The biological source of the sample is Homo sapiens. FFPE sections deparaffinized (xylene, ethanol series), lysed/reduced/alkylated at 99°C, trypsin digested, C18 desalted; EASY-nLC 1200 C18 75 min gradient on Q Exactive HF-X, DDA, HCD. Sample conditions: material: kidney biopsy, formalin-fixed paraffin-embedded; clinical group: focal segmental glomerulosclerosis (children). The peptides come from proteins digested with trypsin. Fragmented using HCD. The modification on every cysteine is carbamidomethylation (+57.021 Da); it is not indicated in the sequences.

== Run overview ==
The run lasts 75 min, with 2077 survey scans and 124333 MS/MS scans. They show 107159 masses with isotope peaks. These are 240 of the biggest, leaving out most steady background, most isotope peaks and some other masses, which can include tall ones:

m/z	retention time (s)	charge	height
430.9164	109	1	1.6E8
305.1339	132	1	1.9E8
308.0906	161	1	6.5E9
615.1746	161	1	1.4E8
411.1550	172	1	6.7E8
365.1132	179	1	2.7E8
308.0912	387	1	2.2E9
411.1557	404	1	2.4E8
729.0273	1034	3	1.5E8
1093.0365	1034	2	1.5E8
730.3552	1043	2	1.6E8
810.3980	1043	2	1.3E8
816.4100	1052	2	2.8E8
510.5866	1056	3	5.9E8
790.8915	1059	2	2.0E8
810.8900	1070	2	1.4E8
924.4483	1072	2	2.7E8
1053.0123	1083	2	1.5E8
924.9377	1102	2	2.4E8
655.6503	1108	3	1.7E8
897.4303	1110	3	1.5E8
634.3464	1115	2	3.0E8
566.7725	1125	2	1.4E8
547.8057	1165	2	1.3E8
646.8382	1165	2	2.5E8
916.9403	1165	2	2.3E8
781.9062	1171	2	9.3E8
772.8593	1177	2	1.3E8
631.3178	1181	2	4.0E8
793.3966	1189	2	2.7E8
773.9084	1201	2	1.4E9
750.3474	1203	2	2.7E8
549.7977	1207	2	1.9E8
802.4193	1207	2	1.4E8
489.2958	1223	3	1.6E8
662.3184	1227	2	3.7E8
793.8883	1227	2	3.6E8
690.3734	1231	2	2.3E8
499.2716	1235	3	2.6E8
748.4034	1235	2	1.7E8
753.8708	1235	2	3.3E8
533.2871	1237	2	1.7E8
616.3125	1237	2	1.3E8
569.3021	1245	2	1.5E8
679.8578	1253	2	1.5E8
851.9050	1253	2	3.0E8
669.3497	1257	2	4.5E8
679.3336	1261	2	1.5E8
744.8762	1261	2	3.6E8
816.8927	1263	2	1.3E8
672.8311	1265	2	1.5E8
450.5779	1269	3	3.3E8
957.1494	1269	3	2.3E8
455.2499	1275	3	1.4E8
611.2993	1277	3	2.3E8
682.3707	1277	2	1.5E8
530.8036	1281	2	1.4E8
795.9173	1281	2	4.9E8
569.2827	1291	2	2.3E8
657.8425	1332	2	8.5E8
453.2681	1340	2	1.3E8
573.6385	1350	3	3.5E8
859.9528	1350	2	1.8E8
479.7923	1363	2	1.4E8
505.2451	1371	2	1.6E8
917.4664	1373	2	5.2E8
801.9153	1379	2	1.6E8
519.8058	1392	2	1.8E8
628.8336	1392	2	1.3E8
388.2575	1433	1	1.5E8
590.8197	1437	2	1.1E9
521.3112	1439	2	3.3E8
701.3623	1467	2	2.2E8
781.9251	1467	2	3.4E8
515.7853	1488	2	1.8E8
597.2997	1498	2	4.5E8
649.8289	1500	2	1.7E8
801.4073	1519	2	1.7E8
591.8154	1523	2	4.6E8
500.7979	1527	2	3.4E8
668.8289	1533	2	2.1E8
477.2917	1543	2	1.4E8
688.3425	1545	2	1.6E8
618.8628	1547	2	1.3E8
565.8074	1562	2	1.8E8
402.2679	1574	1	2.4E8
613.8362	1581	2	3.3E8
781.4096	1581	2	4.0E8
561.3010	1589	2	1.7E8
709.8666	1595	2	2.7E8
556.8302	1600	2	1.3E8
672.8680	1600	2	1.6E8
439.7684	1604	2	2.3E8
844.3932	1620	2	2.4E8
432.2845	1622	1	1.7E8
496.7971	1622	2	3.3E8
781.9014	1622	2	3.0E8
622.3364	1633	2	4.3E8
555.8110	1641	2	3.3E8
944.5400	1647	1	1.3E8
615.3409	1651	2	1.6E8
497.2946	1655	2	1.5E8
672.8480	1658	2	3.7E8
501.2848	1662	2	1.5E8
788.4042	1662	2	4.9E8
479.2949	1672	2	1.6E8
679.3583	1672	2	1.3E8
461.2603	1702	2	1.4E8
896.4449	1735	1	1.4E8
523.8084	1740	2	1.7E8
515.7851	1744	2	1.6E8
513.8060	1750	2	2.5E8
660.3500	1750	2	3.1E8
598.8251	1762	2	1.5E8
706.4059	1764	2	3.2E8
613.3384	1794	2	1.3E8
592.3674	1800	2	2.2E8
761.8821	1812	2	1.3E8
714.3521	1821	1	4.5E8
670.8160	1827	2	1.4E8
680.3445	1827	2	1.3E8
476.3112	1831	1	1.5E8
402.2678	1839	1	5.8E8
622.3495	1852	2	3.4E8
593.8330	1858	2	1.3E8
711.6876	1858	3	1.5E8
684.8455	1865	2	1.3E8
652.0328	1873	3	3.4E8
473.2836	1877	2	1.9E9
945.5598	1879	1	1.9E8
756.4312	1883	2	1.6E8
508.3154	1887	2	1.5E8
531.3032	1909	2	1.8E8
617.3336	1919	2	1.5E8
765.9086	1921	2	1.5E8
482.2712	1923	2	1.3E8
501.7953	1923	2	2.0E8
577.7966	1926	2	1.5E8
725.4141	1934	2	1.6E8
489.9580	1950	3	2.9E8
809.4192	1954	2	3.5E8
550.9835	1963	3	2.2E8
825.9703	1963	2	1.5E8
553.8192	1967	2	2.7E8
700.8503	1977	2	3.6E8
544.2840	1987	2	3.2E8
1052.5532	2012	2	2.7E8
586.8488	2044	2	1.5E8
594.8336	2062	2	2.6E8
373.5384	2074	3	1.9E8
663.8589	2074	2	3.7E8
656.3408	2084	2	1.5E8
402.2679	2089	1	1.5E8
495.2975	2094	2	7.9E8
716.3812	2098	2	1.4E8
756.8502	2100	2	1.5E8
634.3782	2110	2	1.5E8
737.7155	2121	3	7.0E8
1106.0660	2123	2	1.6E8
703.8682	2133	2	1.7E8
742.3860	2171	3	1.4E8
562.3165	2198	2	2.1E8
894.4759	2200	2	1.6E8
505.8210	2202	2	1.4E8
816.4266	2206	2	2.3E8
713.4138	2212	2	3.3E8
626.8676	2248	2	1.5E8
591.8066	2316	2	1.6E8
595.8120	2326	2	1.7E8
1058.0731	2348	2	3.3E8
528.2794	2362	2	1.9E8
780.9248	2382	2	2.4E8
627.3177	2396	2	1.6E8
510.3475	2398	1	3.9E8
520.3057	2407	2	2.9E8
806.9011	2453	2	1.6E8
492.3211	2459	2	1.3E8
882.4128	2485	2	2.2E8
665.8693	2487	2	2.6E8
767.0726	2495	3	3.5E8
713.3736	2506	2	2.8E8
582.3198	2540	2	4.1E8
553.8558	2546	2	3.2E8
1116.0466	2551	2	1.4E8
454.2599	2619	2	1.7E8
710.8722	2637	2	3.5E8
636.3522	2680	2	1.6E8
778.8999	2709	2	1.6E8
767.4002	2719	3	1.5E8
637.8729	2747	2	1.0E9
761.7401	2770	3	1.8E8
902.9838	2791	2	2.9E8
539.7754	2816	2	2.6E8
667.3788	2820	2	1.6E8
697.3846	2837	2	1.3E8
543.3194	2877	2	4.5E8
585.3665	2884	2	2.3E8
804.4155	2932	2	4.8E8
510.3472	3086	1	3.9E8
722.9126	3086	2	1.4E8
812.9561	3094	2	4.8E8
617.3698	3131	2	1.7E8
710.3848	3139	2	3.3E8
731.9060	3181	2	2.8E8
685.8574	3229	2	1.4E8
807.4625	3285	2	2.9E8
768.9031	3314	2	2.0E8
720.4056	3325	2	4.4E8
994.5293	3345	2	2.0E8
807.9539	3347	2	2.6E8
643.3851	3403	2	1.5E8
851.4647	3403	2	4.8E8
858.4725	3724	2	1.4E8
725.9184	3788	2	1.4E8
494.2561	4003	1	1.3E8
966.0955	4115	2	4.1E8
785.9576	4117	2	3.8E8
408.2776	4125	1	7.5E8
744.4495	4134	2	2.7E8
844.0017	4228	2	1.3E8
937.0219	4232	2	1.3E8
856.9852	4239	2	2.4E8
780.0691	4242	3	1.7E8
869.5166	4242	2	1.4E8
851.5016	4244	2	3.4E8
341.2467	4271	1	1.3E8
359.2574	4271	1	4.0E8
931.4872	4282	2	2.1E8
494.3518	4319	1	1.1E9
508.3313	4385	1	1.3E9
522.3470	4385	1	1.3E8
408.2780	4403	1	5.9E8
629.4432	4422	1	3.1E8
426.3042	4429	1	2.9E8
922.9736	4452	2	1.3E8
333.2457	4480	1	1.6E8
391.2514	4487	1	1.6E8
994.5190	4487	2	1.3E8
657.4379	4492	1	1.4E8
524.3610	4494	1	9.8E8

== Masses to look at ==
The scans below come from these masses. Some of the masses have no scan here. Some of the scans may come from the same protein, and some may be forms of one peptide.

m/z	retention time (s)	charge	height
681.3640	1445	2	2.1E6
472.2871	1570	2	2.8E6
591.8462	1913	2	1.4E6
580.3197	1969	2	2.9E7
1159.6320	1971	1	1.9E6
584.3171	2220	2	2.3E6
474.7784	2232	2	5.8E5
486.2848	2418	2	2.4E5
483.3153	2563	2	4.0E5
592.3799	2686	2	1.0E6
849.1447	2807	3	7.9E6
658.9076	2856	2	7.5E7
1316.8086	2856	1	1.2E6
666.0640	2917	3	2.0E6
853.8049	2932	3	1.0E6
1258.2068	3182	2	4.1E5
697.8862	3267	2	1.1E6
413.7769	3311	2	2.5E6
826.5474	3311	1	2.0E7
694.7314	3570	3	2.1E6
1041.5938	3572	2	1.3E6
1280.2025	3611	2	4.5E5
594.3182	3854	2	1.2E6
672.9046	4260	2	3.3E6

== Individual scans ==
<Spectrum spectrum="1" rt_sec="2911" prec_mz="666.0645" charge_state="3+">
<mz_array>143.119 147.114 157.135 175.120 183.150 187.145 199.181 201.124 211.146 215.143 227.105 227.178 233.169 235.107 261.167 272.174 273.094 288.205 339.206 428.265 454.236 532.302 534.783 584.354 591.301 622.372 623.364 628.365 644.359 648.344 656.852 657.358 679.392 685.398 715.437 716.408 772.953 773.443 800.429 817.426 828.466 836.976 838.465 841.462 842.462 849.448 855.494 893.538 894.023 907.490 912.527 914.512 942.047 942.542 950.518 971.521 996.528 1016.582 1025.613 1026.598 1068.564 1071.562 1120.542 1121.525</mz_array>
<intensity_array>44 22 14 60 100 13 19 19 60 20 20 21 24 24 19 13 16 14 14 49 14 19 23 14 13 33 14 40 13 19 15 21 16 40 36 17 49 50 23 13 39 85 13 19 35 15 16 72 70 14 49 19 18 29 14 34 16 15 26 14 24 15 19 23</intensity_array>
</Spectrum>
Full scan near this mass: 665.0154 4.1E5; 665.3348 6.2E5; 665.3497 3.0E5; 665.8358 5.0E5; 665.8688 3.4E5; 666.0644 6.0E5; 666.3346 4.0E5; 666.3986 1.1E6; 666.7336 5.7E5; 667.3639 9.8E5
Likeliest peptide: LPLQDVYK[Methyl]IGGIGTVPVGR
Confidence: highly likely
Next best: -
Protein: Elongation factor 1-alpha 1 (EEF1A1, P68104) (or a close relative)
Fragment matches:
  183.150 a2
  836.976 y16²⁺
  175.120 y1
  211.146 b2
  428.265 y4
  772.953 y15²⁺
  912.527 y10
  685.398 y7
  628.365 y18³⁺
  828.466 y16-NH3²⁺
  715.437 y14²⁺
  942.542 y18²⁺ M+1
  1025.613 y11
  942.047 y18²⁺
  855.494 y9
  339.206 int(PLQ)
  584.354 y12²⁺
  838.465 y9-NH3

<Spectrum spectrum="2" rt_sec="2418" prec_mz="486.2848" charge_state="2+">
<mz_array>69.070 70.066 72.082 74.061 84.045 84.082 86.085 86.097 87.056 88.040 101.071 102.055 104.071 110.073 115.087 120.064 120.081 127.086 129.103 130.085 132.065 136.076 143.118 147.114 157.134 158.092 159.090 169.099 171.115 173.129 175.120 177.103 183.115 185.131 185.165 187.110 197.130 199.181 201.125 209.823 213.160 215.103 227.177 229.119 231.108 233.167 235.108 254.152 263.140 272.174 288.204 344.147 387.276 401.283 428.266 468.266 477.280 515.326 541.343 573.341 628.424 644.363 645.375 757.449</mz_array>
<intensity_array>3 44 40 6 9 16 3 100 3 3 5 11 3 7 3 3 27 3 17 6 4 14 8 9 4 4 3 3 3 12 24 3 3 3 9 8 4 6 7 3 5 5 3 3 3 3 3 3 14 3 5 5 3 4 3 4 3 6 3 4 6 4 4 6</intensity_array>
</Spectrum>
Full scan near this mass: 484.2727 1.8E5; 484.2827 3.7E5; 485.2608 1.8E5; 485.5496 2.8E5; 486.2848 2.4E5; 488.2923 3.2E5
Likeliest peptide: DDLLNLLR
Confidence: about even
Next best: [Formyl]-SVELQLVR (less likely)
Fragment matches under the best match:
  86.097 L/I immonium
  175.120 y1
  628.424 y5
  515.326 y4
  344.147 b3
  288.204 y2
  158.092 y1-NH3
  401.283 y3
  88.040 a1
  87.056 N immonium
  477.280 parent-H2O²⁺

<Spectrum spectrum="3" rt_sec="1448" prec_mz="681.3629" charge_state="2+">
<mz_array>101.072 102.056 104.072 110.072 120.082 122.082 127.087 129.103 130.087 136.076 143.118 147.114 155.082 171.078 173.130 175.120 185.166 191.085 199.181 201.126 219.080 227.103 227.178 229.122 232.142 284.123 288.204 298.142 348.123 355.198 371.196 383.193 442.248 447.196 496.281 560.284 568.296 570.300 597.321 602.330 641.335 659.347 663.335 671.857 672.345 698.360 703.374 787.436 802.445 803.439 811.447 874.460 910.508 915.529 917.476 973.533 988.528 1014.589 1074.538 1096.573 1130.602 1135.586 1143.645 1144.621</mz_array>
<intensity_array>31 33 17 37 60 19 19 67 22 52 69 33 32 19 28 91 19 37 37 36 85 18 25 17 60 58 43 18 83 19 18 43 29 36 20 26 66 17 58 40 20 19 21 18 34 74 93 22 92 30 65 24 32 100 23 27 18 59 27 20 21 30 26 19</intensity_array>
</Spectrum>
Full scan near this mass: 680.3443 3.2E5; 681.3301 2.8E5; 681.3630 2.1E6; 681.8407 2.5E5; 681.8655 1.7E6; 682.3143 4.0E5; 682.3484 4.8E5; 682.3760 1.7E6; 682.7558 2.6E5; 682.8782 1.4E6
Likeliest peptide: M[Oxidation]AEVLVTGEQLR
Confidence: almost certain
Next best: -
Protein: DEP domain-containing mTOR-interacting protein (DEPTOR, Q8TB45)
Fragment matches:
  915.529 y8
  703.374 y6
  802.445 y7
  175.120 y1
  219.080 b2
  348.123 b3
  1014.589 y9
  284.123 b3-CH4SO
  288.204 y2
  383.193 b4-CH4SO
  602.330 y5
  191.085 a2
  447.196 b4
  672.345 parent-H2O²⁺
  102.056 E immonium
  155.082 b2-CH4SO
  101.072 Q immonium
  560.284 b5
  1143.645 y10
  496.281 b5-CH4SO
  641.335 b6-H2O
  659.347 b6
  371.196 int(EQL)

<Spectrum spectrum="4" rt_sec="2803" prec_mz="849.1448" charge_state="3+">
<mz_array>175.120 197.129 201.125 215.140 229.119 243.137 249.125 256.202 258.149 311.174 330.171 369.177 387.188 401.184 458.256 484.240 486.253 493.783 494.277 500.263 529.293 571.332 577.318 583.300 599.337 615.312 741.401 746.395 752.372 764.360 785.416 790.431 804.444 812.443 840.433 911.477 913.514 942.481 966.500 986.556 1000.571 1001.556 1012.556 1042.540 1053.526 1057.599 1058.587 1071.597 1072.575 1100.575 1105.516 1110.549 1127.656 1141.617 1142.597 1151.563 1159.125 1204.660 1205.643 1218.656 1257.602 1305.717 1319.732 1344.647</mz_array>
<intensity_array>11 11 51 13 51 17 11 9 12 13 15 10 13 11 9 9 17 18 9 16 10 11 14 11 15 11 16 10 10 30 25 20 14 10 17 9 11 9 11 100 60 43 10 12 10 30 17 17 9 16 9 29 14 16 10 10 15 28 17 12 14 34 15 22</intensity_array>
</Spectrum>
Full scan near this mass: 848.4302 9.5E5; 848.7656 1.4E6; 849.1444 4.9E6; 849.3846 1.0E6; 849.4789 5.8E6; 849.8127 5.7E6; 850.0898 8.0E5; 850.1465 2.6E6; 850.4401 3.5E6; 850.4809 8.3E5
Likeliest peptide: VETGVLK[Methyl]P[Oxidation]GMVVTFAPVNVTTEVK
Confidence: more likely than not
Next best: VETGVLK[Methyl]PGM[Oxidation]VVTFAPVNVTTEVK (less likely)
Protein: Elongation factor 1-alpha 1 (EEF1A1, P68104) (or a close relative)
Fragment matches under the best match:
  986.556 y9
  229.119 b2
  201.125 a2
  1305.717 y12
  1057.599 y10
  1204.660 y11
  790.431 y7
  493.783 y9²⁺
  486.253 b5
  1071.597 y20-NH3²⁺
  1141.617 b11
  330.171 b3
  599.337 b6
  1159.125 y22²⁺
  577.318 y5
  387.188 b4
  311.174 int(PVN)
  1042.540 b10
  249.125 int(TF)
  401.184 int(P[Oxidation]GMV)
  197.129 int(PV)
  369.177 b4-H2O
  529.293 y10²⁺
  256.202 int(LK[Methyl])
  458.256 y4-H2O

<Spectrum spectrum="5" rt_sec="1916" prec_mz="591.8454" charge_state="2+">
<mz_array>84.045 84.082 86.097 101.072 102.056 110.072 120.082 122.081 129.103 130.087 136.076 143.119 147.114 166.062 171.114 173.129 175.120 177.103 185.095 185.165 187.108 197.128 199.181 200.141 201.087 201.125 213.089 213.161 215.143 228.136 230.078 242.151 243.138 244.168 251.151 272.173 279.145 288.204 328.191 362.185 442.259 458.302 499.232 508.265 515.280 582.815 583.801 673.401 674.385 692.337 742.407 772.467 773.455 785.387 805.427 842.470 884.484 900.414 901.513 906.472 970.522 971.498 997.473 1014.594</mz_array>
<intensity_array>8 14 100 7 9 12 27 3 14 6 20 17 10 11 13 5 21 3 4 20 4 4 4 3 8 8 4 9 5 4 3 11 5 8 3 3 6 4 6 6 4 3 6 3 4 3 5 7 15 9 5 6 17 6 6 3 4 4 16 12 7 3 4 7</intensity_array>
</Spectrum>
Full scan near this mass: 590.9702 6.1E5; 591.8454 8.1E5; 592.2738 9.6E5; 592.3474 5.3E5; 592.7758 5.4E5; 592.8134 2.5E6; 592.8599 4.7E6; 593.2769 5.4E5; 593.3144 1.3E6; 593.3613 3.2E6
Likeliest peptide: VLDINLAAEPK
Confidence: more likely than not
Next best: -
Protein: Heterogeneous nuclear ribonucleoproteins C1/C2 (HNRNPC, P07910), if the peptide is right
Fragment matches:
  86.097 L/I immonium
  185.165 a2
  129.103 y1-H2O
  84.082 K-NH3 immonium
  147.114 y1
  102.056 E immonium
  213.161 b2
  84.045 E-H2O immonium
  244.168 y2
  970.522 y9
  130.087 y1-NH3
  328.191 b3
  742.407 y7
  515.280 y5

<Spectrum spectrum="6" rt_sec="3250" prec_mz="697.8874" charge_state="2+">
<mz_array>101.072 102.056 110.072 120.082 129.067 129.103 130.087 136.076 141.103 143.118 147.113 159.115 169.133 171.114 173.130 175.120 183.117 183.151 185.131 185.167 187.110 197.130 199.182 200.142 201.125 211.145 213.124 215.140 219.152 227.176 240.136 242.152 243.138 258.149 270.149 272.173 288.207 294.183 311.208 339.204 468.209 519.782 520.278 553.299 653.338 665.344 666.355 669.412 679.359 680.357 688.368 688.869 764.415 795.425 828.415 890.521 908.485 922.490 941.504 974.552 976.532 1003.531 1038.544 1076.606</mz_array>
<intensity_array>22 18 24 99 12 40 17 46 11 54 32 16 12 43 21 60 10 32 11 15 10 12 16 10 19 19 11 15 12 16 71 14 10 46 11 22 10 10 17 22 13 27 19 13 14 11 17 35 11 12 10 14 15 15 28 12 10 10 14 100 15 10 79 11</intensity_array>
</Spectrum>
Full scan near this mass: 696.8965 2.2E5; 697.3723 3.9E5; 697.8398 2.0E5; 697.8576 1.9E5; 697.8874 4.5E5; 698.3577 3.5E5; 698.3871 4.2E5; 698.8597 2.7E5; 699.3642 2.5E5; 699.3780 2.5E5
Likeliest peptide: GLSVPIYM[Oxidation]VFPR
Confidence: almost certain
Next best: -
Protein: Vacuolar protein sorting-associated protein 26C (VPS26C, O14972)
Fragment matches:
  974.552 y8-CH4SO
  120.082 F immonium
  1038.544 y8
  240.136 b3-H2O
  175.120 y1
  143.118 a2
  258.149 b3
  136.076 Y immonium
  171.114 b2
  183.151 int(PI-CO)
  828.415 y6
  519.782 y8²⁺
  339.204 b4-H2O
  272.173 y2
  173.130 int(LS-CO)
  211.145 int(PI)
  201.125 int(LS)
  159.115 int(SV-CO)
  976.532 b9
  764.415 y6-CH4SO
  688.869 parent-H2O²⁺
  941.504 y7
  197.130 int(VP)
  665.344 y5
  187.110 int(SV)

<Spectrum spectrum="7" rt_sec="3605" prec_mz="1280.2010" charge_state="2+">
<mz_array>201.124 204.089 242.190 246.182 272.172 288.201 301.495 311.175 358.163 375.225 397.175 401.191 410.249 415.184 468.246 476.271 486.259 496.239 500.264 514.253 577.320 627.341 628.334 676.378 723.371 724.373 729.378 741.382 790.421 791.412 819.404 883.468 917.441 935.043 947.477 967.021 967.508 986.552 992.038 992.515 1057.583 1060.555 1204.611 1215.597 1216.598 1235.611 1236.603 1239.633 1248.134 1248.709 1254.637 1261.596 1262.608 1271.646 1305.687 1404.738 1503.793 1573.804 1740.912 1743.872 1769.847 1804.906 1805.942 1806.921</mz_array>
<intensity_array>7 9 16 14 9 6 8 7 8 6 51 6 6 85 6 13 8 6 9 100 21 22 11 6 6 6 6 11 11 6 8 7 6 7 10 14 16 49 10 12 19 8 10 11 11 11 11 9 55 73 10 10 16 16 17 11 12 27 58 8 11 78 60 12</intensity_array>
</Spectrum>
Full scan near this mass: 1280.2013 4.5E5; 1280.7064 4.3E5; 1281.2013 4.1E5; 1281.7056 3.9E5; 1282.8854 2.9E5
Likeliest peptide: [Formyl]-VETGVLKPGM[Oxidation]VVTFAPVNVTTEVK
Confidence: about even
Next best: [Formyl]-VETGVLKP[Oxidation]GMVVTFAPVNVTTEVK (about even)
Protein: Elongation factor 1-alpha 1 (EEF1A1, P68104) (or a close relative)
Fragment matches under the best match:
  514.253 b5
  415.184 b4
  397.175 b4-H2O
  986.552 y9
  1573.804 b15
  627.341 b6
  577.320 y5
  1057.583 y10
  1305.687 y12
  967.021 y18²⁺
  246.182 y2
  476.271 y4
  790.421 y7
  992.038 b19²⁺
  358.163 b3
  486.259 a5
  201.124 int(VT)
  496.239 b5-H2O
  375.225 y3
  676.378 y6

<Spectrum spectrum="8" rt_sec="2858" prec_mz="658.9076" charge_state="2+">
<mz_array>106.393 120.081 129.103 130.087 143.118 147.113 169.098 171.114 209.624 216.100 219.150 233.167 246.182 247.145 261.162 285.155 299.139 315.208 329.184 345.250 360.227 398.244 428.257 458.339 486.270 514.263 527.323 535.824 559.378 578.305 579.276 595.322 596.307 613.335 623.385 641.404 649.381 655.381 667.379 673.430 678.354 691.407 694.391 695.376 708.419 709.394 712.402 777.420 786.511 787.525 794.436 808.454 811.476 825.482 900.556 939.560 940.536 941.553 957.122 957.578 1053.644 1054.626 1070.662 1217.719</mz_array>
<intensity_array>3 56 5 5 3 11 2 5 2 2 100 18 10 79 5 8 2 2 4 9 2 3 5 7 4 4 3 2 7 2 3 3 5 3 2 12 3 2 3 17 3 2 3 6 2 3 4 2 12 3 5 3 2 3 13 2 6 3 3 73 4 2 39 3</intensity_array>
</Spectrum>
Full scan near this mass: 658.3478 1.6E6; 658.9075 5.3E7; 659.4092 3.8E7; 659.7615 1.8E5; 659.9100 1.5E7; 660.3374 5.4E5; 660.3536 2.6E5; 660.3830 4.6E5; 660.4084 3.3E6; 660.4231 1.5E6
Likeliest peptide: VFIGNLNTLVVK
Confidence: almost certain
Next best: -
Protein: Heterogeneous nuclear ribonucleoproteins C1/C2 (HNRNPC, P07910) (or a close relative)
Fragment matches:
  219.150 a2
  247.145 b2
  957.578 y9
  120.081 F immonium
  1070.662 y10
  233.167 int(FI-CO)
  673.430 y6
  900.556 y8
  786.511 y7
  147.113 y1
  246.182 y2
  345.250 y3
  285.155 int(IGN)
  559.378 y5
  458.339 y4
  171.114 int(IG)
  129.103 y1-H2O
  130.087 y1-NH3
  261.162 int(FI)
  329.184 int(LNT)
  514.263 b5-NH3
  1053.644 y10-NH3
  527.323 y10-NH3²⁺
  143.118 int(IG-CO)
  1217.719 y11
  398.244 int(IGNL)
  360.227 b3
  216.100 int(NT)
  939.560 y9-H2O

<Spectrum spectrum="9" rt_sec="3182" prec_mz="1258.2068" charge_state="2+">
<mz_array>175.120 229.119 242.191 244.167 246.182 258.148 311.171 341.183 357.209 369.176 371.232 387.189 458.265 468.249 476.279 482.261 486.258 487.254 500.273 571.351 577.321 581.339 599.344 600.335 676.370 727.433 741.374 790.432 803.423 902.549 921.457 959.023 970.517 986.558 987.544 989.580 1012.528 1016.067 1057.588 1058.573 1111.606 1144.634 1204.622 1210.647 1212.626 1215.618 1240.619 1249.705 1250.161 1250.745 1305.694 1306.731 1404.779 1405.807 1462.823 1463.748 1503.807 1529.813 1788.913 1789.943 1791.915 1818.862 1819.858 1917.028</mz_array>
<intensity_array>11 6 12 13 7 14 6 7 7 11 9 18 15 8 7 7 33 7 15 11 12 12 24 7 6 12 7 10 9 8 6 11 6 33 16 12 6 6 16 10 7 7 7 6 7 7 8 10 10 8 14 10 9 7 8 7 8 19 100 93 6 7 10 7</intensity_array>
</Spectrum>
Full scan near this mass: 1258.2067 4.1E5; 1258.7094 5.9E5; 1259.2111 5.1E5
Likeliest peptide: VETGVLKPGMVVTFAPVNVTTEVK
Confidence: almost certain
Next best: -
Protein: Elongation factor 1-alpha 1 (EEF1A1, P68104) (or a close relative)
Fragment matches:
  986.558 y9
  486.258 b5
  599.344 b6
  1529.813 b15
  387.189 b4
  1057.588 y10
  458.265 y4-H2O
  1305.694 y12
  258.148 int(TGV)
  727.433 b7
  577.321 y5
  581.339 b6-H2O
  959.023 y18²⁺
  369.176 b4-H2O
  790.432 y7
  1249.705 parent-NH3²⁺
  1404.779 y13
  371.232 int(TGVL)
  468.249 b5-H2O
  476.279 y4
  1917.028 y18
  1111.606 b11
  357.209 y3-H2O
  246.182 y2
  229.119 b2
  311.171 int(PVN)

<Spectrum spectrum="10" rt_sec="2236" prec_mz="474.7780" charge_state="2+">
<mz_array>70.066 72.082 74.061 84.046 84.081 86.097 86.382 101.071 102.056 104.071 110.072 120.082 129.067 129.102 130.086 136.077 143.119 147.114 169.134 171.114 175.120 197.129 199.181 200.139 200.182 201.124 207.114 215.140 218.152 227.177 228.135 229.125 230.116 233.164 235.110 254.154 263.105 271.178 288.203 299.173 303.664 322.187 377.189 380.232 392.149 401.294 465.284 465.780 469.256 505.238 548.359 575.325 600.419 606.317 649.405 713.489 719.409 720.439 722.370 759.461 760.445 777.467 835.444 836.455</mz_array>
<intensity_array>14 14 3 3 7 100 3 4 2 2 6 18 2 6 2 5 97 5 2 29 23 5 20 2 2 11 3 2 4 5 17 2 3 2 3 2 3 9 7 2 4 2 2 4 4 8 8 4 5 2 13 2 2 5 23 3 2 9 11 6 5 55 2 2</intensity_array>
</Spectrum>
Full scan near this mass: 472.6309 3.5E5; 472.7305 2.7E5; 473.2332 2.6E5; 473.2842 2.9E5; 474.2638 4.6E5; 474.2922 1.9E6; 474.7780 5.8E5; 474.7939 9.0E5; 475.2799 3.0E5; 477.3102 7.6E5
Likeliest peptide: LLFDEIAK
Confidence: highly likely
Next best: -
Protein: NADPH oxidase 4 (NOX4, Q9NPH5)
Fragment matches:
  86.097 L/I immonium
  199.181 a2
  120.082 F immonium
  722.370 y6
  201.124 y2-NH3
  84.081 K-NH3 immonium
  129.102 y1-H2O
  147.114 y1
  227.177 b2
  392.149 int(FDE)
  465.780 parent-H2O²⁺
  218.152 y2
  84.046 E-H2O immonium
  130.086 y1-NH3
  200.139 y2-H2O
  200.182 a2 M+1
  102.056 E immonium
  835.444 y7
Probable co-eluting peptide: GLGATFILR, 2+, precursor 474.29. Ions: b2 171.114, y1 175.120, b3 228.135, y2 288.203, b4 299.173, y4 548.359, y5 649.405, y6 720.439, y7 777.467

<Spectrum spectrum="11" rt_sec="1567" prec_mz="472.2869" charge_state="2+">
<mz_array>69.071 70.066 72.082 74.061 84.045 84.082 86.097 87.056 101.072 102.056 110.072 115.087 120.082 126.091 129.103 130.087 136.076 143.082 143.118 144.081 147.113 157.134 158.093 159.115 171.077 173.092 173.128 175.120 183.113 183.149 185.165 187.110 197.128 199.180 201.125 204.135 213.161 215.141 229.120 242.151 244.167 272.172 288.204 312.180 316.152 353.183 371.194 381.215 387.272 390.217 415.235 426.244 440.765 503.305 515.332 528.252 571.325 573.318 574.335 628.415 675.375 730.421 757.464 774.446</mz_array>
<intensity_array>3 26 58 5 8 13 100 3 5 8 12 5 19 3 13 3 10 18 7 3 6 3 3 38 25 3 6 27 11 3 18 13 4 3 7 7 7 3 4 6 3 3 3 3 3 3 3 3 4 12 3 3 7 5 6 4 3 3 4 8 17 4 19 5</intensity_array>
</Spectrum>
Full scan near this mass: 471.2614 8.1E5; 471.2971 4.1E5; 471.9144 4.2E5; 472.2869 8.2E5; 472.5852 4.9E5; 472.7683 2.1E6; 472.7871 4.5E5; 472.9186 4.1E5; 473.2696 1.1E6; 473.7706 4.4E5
Likeliest peptide: SVELQLVR
Confidence: highly likely
Next best: -
Protein: Vacuolar protein sorting-associated protein 26C (VPS26C, O14972)
Fragment matches:
  86.097 L/I immonium
  72.082 V immonium
  159.115 a2
  175.120 y1
  757.464 y6
  185.165 int(LV-CO)
  187.110 b2
  102.056 E immonium
  84.045 E-H2O immonium
  628.415 y5
  201.125 int(VE-CO)
  213.161 int(LV)
  242.151 int(LQ)
  515.332 y4
  101.072 Q immonium
  229.120 int(VE)
  387.272 y3
  353.183 int(ELQ-H2O)
  316.152 b3
  371.194 int(ELQ)
  158.093 y1-NH3

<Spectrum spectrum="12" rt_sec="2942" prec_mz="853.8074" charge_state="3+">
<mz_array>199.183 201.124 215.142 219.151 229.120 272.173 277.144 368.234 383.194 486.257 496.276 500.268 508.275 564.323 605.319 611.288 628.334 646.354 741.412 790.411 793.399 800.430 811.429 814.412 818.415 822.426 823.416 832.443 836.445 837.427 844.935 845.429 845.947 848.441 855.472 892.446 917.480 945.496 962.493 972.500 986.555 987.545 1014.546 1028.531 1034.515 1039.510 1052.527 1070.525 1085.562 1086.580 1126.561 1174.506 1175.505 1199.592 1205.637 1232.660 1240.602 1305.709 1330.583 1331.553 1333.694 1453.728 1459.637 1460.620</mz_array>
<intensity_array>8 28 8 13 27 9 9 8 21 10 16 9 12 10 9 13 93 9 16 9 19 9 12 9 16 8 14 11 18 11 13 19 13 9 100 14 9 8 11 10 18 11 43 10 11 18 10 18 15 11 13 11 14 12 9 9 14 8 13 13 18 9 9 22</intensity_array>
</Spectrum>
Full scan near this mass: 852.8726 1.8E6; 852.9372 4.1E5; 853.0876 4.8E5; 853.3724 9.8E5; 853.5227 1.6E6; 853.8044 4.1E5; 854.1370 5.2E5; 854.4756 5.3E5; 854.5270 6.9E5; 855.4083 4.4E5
Likeliest peptide: VETGVLKP[Oxidation]GMVVTFAPVNVT[Formyl]TEVK
Confidence: less likely
Next best: VETGVLKPGM[Oxidation]VVTFAPVNVTTEVK[Formyl] (less likely); VETGVLKPGM[Oxidation]VVTFAPVNVT[Formyl]TEVK (less likely); VETGVLKPGM[Oxidation]VVTFAPVNVTT[Formyl]EVK (less likely)
Protein: Elongation factor 1-alpha 1 (EEF1A1, P68104) (or a close relative), if the peptide is right
Fragment matches under the best match:
  1014.546 y9
  201.124 a2
  229.120 b2
  1333.694 y12
  818.415 y7
  1085.562 y10
  823.416 y15-NH3²⁺
  1028.531 b10
  486.257 b5
  972.500 y18-NH3²⁺
  605.319 y5
  1232.660 y11
  917.480 y8
  800.430 y7-H2O

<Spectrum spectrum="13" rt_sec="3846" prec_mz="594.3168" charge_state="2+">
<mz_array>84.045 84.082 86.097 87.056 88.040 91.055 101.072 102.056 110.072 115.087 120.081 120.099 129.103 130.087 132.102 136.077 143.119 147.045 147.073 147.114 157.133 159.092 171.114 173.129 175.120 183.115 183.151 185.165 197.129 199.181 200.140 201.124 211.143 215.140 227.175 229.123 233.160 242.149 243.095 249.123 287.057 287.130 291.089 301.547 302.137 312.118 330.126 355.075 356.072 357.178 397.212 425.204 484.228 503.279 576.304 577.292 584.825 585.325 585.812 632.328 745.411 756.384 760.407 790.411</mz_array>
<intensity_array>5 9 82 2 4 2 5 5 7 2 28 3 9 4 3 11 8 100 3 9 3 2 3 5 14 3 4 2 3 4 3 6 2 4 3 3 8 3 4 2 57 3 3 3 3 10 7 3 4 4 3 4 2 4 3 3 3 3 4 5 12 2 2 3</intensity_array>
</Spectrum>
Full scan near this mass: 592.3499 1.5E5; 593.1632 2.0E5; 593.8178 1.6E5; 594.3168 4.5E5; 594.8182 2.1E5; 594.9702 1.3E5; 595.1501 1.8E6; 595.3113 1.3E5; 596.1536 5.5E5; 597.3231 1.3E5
Likeliest peptide: [Formyl]-VDSLLENLEK
Confidence: more likely than not
Next best: -
Protein: Heterogeneous nuclear ribonucleoproteins C1/C2 (HNRNPC, P07910) (or a close relative), if the peptide is right
Fragment matches:
  86.097 L/I immonium
  745.411 y6
  312.118 b3-H2O
  129.103 y1-H2O
  147.114 y1
  84.082 K-NH3 immonium
  330.126 b3
  102.056 E immonium
  84.045 E-H2O immonium
  632.328 y5
  425.204 b4-H2O
  130.087 y1-NH3
  357.178 int(LEN)
  503.279 y4
  88.040 D immonium
  243.095 b2
  302.137 a3
  87.056 N immonium

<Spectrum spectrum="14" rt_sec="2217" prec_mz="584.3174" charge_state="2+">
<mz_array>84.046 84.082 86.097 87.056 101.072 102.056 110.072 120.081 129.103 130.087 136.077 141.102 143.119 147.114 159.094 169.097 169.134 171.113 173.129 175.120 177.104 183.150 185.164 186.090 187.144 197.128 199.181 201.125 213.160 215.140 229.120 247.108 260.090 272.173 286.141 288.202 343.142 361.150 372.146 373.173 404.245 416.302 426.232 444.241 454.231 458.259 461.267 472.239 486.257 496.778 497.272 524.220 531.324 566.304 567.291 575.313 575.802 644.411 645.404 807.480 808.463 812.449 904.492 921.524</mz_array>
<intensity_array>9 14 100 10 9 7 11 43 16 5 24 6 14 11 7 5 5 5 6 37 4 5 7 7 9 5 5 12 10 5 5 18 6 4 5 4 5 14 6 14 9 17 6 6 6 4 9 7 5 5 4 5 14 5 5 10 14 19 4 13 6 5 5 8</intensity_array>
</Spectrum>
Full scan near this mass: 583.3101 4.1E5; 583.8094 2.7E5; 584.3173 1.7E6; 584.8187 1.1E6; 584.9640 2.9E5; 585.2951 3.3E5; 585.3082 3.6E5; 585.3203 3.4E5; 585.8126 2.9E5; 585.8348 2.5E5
Likeliest peptide: [Formyl]-FANYIEKVR
Confidence: highly likely
Next best: -
Protein: Desmin (DES, P17661)
Fragment matches:
  86.097 L/I immonium
  120.081 F immonium
  175.120 y1
  136.077 Y immonium
  644.411 y5
  247.108 b2
  361.150 b3
  84.082 K-NH3 immonium
  531.324 y4
  575.802 parent-NH3²⁺
  807.480 y6
  575.313 parent-H2O²⁺
  87.056 N immonium
  461.267 y7²⁺
  84.046 E-H2O immonium
  404.245 y6²⁺
  921.524 y7
  186.090 int(AN)
  102.056 E immonium
  524.220 b4
  496.778 y8²⁺
  904.492 y7-NH3
  343.142 b3-H2O

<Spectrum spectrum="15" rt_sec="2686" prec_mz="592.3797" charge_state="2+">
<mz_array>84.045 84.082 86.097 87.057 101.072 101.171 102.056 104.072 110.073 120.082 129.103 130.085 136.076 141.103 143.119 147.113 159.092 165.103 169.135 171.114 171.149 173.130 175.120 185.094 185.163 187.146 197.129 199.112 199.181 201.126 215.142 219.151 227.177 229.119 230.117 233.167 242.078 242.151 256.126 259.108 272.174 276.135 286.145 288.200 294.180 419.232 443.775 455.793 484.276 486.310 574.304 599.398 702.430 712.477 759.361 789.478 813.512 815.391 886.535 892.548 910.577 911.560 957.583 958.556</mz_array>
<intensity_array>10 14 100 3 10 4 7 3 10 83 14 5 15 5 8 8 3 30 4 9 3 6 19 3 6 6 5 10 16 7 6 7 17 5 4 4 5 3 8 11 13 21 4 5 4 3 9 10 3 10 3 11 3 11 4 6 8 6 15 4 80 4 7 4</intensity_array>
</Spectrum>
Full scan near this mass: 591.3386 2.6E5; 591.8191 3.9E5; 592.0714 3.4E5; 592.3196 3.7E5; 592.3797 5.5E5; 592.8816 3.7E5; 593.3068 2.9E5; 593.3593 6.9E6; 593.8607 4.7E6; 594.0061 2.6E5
Likeliest peptide: LLAPSTSLLLR
Confidence: almost certain
Next best: -
Protein: AP-5 complex subunit sigma-1 (AP5S1, Q9NUS5)
Fragment matches:
  86.097 L/I immonium
  175.120 y1
  227.177 b2
  199.181 a2
  886.535 y8
  443.775 y8²⁺
  957.583 y9
  789.478 y7
  288.200 y2

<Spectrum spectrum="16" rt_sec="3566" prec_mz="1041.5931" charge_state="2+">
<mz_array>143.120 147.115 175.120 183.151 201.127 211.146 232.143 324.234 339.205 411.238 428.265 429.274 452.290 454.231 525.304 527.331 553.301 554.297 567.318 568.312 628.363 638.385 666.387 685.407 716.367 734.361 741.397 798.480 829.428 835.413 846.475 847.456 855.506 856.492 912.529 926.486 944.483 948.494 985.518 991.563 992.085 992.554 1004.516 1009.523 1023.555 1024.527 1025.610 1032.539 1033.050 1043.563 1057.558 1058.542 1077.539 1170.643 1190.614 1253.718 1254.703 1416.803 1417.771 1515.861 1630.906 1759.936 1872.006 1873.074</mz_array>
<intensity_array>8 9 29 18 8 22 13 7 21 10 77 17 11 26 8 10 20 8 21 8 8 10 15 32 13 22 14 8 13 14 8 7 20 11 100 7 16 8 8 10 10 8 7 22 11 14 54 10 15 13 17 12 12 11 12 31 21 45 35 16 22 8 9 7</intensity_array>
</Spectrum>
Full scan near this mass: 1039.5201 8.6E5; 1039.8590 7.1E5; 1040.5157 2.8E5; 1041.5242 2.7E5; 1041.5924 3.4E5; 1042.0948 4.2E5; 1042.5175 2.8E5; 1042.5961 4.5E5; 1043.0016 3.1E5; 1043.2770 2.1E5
Against scan 1, the neutral mass is about 86.00 Da heavier. The peaks in common include scan 1's b2, y1, y4, y7, y9, y10 and y11.
Likeliest peptide: LPLQDVYK[Succinyl]IGGIGTVPVGR
Confidence: highly likely
Next best: -
Protein: Elongation factor 1-alpha 1 (EEF1A1, P68104) (or a close relative)
Fragment matches:
  912.529 y10
  428.265 y4
  1025.610 y11
  1416.803 y13
  685.407 y7
  1253.718 y12
  175.120 y1
  454.231 int(PLQD)
  1630.906 y15
  211.146 b2
  567.318 b5
  339.205 int(PLQ)
  553.301 int(PLQDV)
  855.506 y9
  183.151 a2
  1057.558 b8
  1515.861 y14
  666.387 b6
  716.367 int(PLQDVY)
  232.143 y2
  1170.643 b9
  452.290 b4
  527.331 y5
  411.238 y4-NH3
  1872.006 y17
  798.480 y8
  324.234 b3

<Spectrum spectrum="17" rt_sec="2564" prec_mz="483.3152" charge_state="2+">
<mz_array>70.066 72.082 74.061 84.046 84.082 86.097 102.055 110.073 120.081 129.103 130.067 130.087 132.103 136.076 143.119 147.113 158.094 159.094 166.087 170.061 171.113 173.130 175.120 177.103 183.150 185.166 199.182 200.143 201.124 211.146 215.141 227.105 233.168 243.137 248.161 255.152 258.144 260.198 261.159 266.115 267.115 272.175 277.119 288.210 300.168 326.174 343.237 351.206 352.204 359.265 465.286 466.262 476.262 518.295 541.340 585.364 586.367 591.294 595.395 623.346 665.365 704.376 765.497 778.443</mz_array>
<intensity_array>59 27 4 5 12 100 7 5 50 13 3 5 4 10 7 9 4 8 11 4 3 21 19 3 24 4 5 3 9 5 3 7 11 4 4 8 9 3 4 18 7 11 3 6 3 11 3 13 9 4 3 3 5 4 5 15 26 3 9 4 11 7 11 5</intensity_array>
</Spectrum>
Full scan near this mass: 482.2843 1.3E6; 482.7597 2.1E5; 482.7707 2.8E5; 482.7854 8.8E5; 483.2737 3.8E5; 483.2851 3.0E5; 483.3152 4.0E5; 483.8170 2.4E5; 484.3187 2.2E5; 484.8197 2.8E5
Likeliest peptide: SLGILPPLR
Confidence: highly likely
Next best: -
Protein: Semaphorin-5A (SEMA5A, Q13591)
Fragment matches:
  86.097 L/I immonium
  70.066 P immonium
  173.130 a2
  175.120 y1
  765.497 y7
  201.124 b2
  595.395 y5
  258.144 b3
  158.094 y1-NH3
  465.286 y4-NH3

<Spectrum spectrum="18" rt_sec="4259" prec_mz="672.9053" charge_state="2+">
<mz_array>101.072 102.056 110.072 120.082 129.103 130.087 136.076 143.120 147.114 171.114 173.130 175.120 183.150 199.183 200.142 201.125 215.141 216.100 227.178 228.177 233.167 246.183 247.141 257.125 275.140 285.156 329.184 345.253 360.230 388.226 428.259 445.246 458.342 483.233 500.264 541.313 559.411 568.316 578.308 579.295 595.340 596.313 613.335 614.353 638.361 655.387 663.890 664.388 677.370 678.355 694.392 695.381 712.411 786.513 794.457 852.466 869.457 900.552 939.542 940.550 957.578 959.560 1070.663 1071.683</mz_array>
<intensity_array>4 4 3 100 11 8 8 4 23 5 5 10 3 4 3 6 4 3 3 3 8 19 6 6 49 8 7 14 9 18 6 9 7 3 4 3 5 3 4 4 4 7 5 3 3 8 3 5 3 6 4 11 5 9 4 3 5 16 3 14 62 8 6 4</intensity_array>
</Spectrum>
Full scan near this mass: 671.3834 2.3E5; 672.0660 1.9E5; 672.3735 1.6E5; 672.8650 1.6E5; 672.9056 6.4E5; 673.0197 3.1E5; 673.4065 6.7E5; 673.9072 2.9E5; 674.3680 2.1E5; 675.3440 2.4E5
Compared with scan 8, the neutral mass is about 28.00 Da heavier. Recurring here: scan 8's y1, y2, y3, y7, y8, y9 and y10. Moved by the same mass: scan 8's b2 to 275.140, b3 to 388.226.
Likeliest peptide: [Formyl]-VFIGNLNTLVVK
Confidence: highly likely
Next best: -
Protein: Heterogeneous nuclear ribonucleoproteins C1/C2 (HNRNPC, P07910) (or a close relative)
Fragment matches:
  120.082 F immonium
  957.578 y9
  275.140 b2
  147.114 y1
  246.183 y2
  388.226 b3
  900.552 y8
  345.253 y3
  940.550 y9-NH3
  129.103 y1-H2O
  360.230 a3
  786.513 y7
  445.246 b4
  130.087 y1-NH3
  285.156 int(IGN)
  329.184 int(LNT)
  1070.663 y10
  869.457 b8-H2O
  171.114 int(IG)
  664.388 parent-NH3²⁺
  143.120 int(IG-CO)
  215.141 int(TL)
  216.100 int(NT)
  663.890 parent-H2O²⁺

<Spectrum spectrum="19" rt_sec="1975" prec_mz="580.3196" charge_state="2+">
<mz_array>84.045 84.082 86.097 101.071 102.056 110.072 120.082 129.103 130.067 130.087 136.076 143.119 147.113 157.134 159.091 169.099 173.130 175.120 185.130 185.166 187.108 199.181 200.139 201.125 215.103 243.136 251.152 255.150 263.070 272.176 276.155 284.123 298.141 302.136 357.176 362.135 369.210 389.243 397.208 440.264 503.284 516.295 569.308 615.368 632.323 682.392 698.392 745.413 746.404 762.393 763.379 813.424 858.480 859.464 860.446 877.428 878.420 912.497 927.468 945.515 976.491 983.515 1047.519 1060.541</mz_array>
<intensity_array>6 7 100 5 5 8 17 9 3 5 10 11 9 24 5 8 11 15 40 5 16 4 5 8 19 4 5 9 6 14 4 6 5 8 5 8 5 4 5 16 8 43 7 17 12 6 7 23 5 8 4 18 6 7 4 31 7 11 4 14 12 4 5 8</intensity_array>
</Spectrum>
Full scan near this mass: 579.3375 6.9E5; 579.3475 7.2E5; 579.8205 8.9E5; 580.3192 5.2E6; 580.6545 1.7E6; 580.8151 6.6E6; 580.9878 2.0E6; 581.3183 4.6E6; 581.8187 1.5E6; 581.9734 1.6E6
Likeliest peptide: VDSLLENLEK
Confidence: almost certain
Next best: -
Protein: Heterogeneous nuclear ribonucleoproteins C1/C2 (HNRNPC, P07910) (or a close relative)
Fragment matches:
  86.097 L/I immonium
  745.413 y6
  215.103 b2
  187.108 a2
  945.515 y8
  632.323 y5
  129.103 y1-H2O
  147.113 y1
  503.284 y4
  1060.541 y9
  302.136 b3
  84.082 K-NH3 immonium
  284.123 b3-H2O
  84.045 E-H2O immonium
  858.480 y7
  102.056 E immonium
  130.087 y1-NH3
  357.176 int(LEN)
  397.208 b4-H2O
  276.155 y2
  389.243 y3

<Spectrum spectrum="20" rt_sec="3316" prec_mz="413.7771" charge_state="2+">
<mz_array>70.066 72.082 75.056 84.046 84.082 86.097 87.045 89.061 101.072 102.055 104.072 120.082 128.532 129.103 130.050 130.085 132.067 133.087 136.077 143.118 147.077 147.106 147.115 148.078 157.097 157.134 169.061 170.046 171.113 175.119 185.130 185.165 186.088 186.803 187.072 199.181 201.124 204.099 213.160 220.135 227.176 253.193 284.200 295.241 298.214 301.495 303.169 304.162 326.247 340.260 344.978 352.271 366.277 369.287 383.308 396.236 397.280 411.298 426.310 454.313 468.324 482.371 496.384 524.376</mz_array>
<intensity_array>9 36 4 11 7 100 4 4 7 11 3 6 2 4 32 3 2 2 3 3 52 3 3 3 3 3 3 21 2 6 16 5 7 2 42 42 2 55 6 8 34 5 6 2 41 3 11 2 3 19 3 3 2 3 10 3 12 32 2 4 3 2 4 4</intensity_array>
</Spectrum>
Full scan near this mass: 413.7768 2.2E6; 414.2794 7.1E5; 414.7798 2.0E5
Likeliest peptide: LLLAIVGQ
Confidence: almost certain
Next best: -
Protein: Annexin A7 (ANXA7, P20073)
Fragment matches:
  86.097 L/I immonium
  204.099 y2
  147.077 y1
  187.072 y2-NH3
  199.181 a2
  298.214 int(LLA)
  72.082 V immonium
  227.176 b2
  130.050 y1-NH3
  411.298 b4
  340.260 b3
  185.130 int(LA)
  397.280 int(LAIV)
  84.046 Q-NH3 immonium
  303.169 y3
  186.088 y2-H2O
  101.072 Q immonium
  284.200 int(AIV)
  213.160 int(IV)
  185.165 int(IV-CO)
  129.103 int(VG-CO)
  157.134 int(LA-CO)
  157.097 int(VG)
  148.078 y1 M+1

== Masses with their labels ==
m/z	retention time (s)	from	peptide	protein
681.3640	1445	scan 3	M[Oxidation]AEVLVTGEQLR	DEPTOR
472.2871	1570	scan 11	SVELQLVR	VPS26C
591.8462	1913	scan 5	VLDINLAAEPK (uncertain)	HNRNPC, if the peptide is right
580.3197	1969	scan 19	VDSLLENLEK	HNRNPC (or a close relative)
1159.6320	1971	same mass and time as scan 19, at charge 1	VDSLLENLEK	HNRNPC (or a close relative)
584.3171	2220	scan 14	[Formyl]-FANYIEKVR	DES
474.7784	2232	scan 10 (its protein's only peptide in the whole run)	LLFDEIAK	NOX4 (rests on one peptide)
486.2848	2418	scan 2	DDLLNLLR (uncertain)	-
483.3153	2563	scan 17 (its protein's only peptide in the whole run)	SLGILPPLR	SEMA5A (rests on one peptide)
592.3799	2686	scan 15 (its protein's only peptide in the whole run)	LLAPSTSLLLR	AP5S1 (rests on one peptide)
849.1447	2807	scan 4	VETGVLK[Methyl]P[Oxidation]GMVVTFAPVNVTTEVK (site uncertain)	EEF1A1 (or a close relative)
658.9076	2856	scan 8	VFIGNLNTLVVK	HNRNPC (or a close relative)
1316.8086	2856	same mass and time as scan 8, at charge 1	VFIGNLNTLVVK	HNRNPC (or a close relative)
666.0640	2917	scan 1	LPLQDVYK[Methyl]IGGIGTVPVGR	EEF1A1 (or a close relative)
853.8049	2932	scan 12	VETGVLKP[Oxidation]GMVVTFAPVNVT[Formyl]TEVK (only a guess)	EEF1A1 (or a close relative), if the peptide is right
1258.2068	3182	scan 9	VETGVLKPGMVVTFAPVNVTTEVK	EEF1A1 (or a close relative)
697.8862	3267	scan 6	GLSVPIYM[Oxidation]VFPR	VPS26C
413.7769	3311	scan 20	LLLAIVGQ	ANXA7
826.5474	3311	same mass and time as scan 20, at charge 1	LLLAIVGQ	ANXA7
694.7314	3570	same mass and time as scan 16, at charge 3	LPLQDVYK[Succinyl]IGGIGTVPVGR	EEF1A1 (or a close relative)
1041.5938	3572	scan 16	LPLQDVYK[Succinyl]IGGIGTVPVGR	EEF1A1 (or a close relative)
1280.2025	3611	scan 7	[Formyl]-VETGVLKPGM[Oxidation]VVTFAPVNVTTEVK (site uncertain)	EEF1A1 (or a close relative)
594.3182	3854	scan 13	[Formyl]-VDSLLENLEK (uncertain)	HNRNPC (or a close relative), if the peptide is right
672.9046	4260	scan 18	[Formyl]-VFIGNLNTLVVK	HNRNPC (or a close relative)

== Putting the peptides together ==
- Scans 1, 4, 7, 9 and 16: 2 peptides of Elongation factor 1-alpha 1 (EEF1A1, P68104). These scans cover residues 248-290 of its 462 residues. Each could also come from a close relative. Scan 12 may belong here too.
- Scans 6 and 11: 2 peptides of Vacuolar protein sorting-associated protein 26C (VPS26C, O14972). These scans cover residues 208-215 and 245-256 of its 297 residues.
- Scans 8, 18 and 19: 2 peptides of Heterogeneous nuclear ribonucleoproteins C1/C2 (HNRNPC, P07910). These scans cover residues 18-29 and 207-216 of its 306 residues. Each could also come from a close relative. Scans 5 and 13 may belong here too.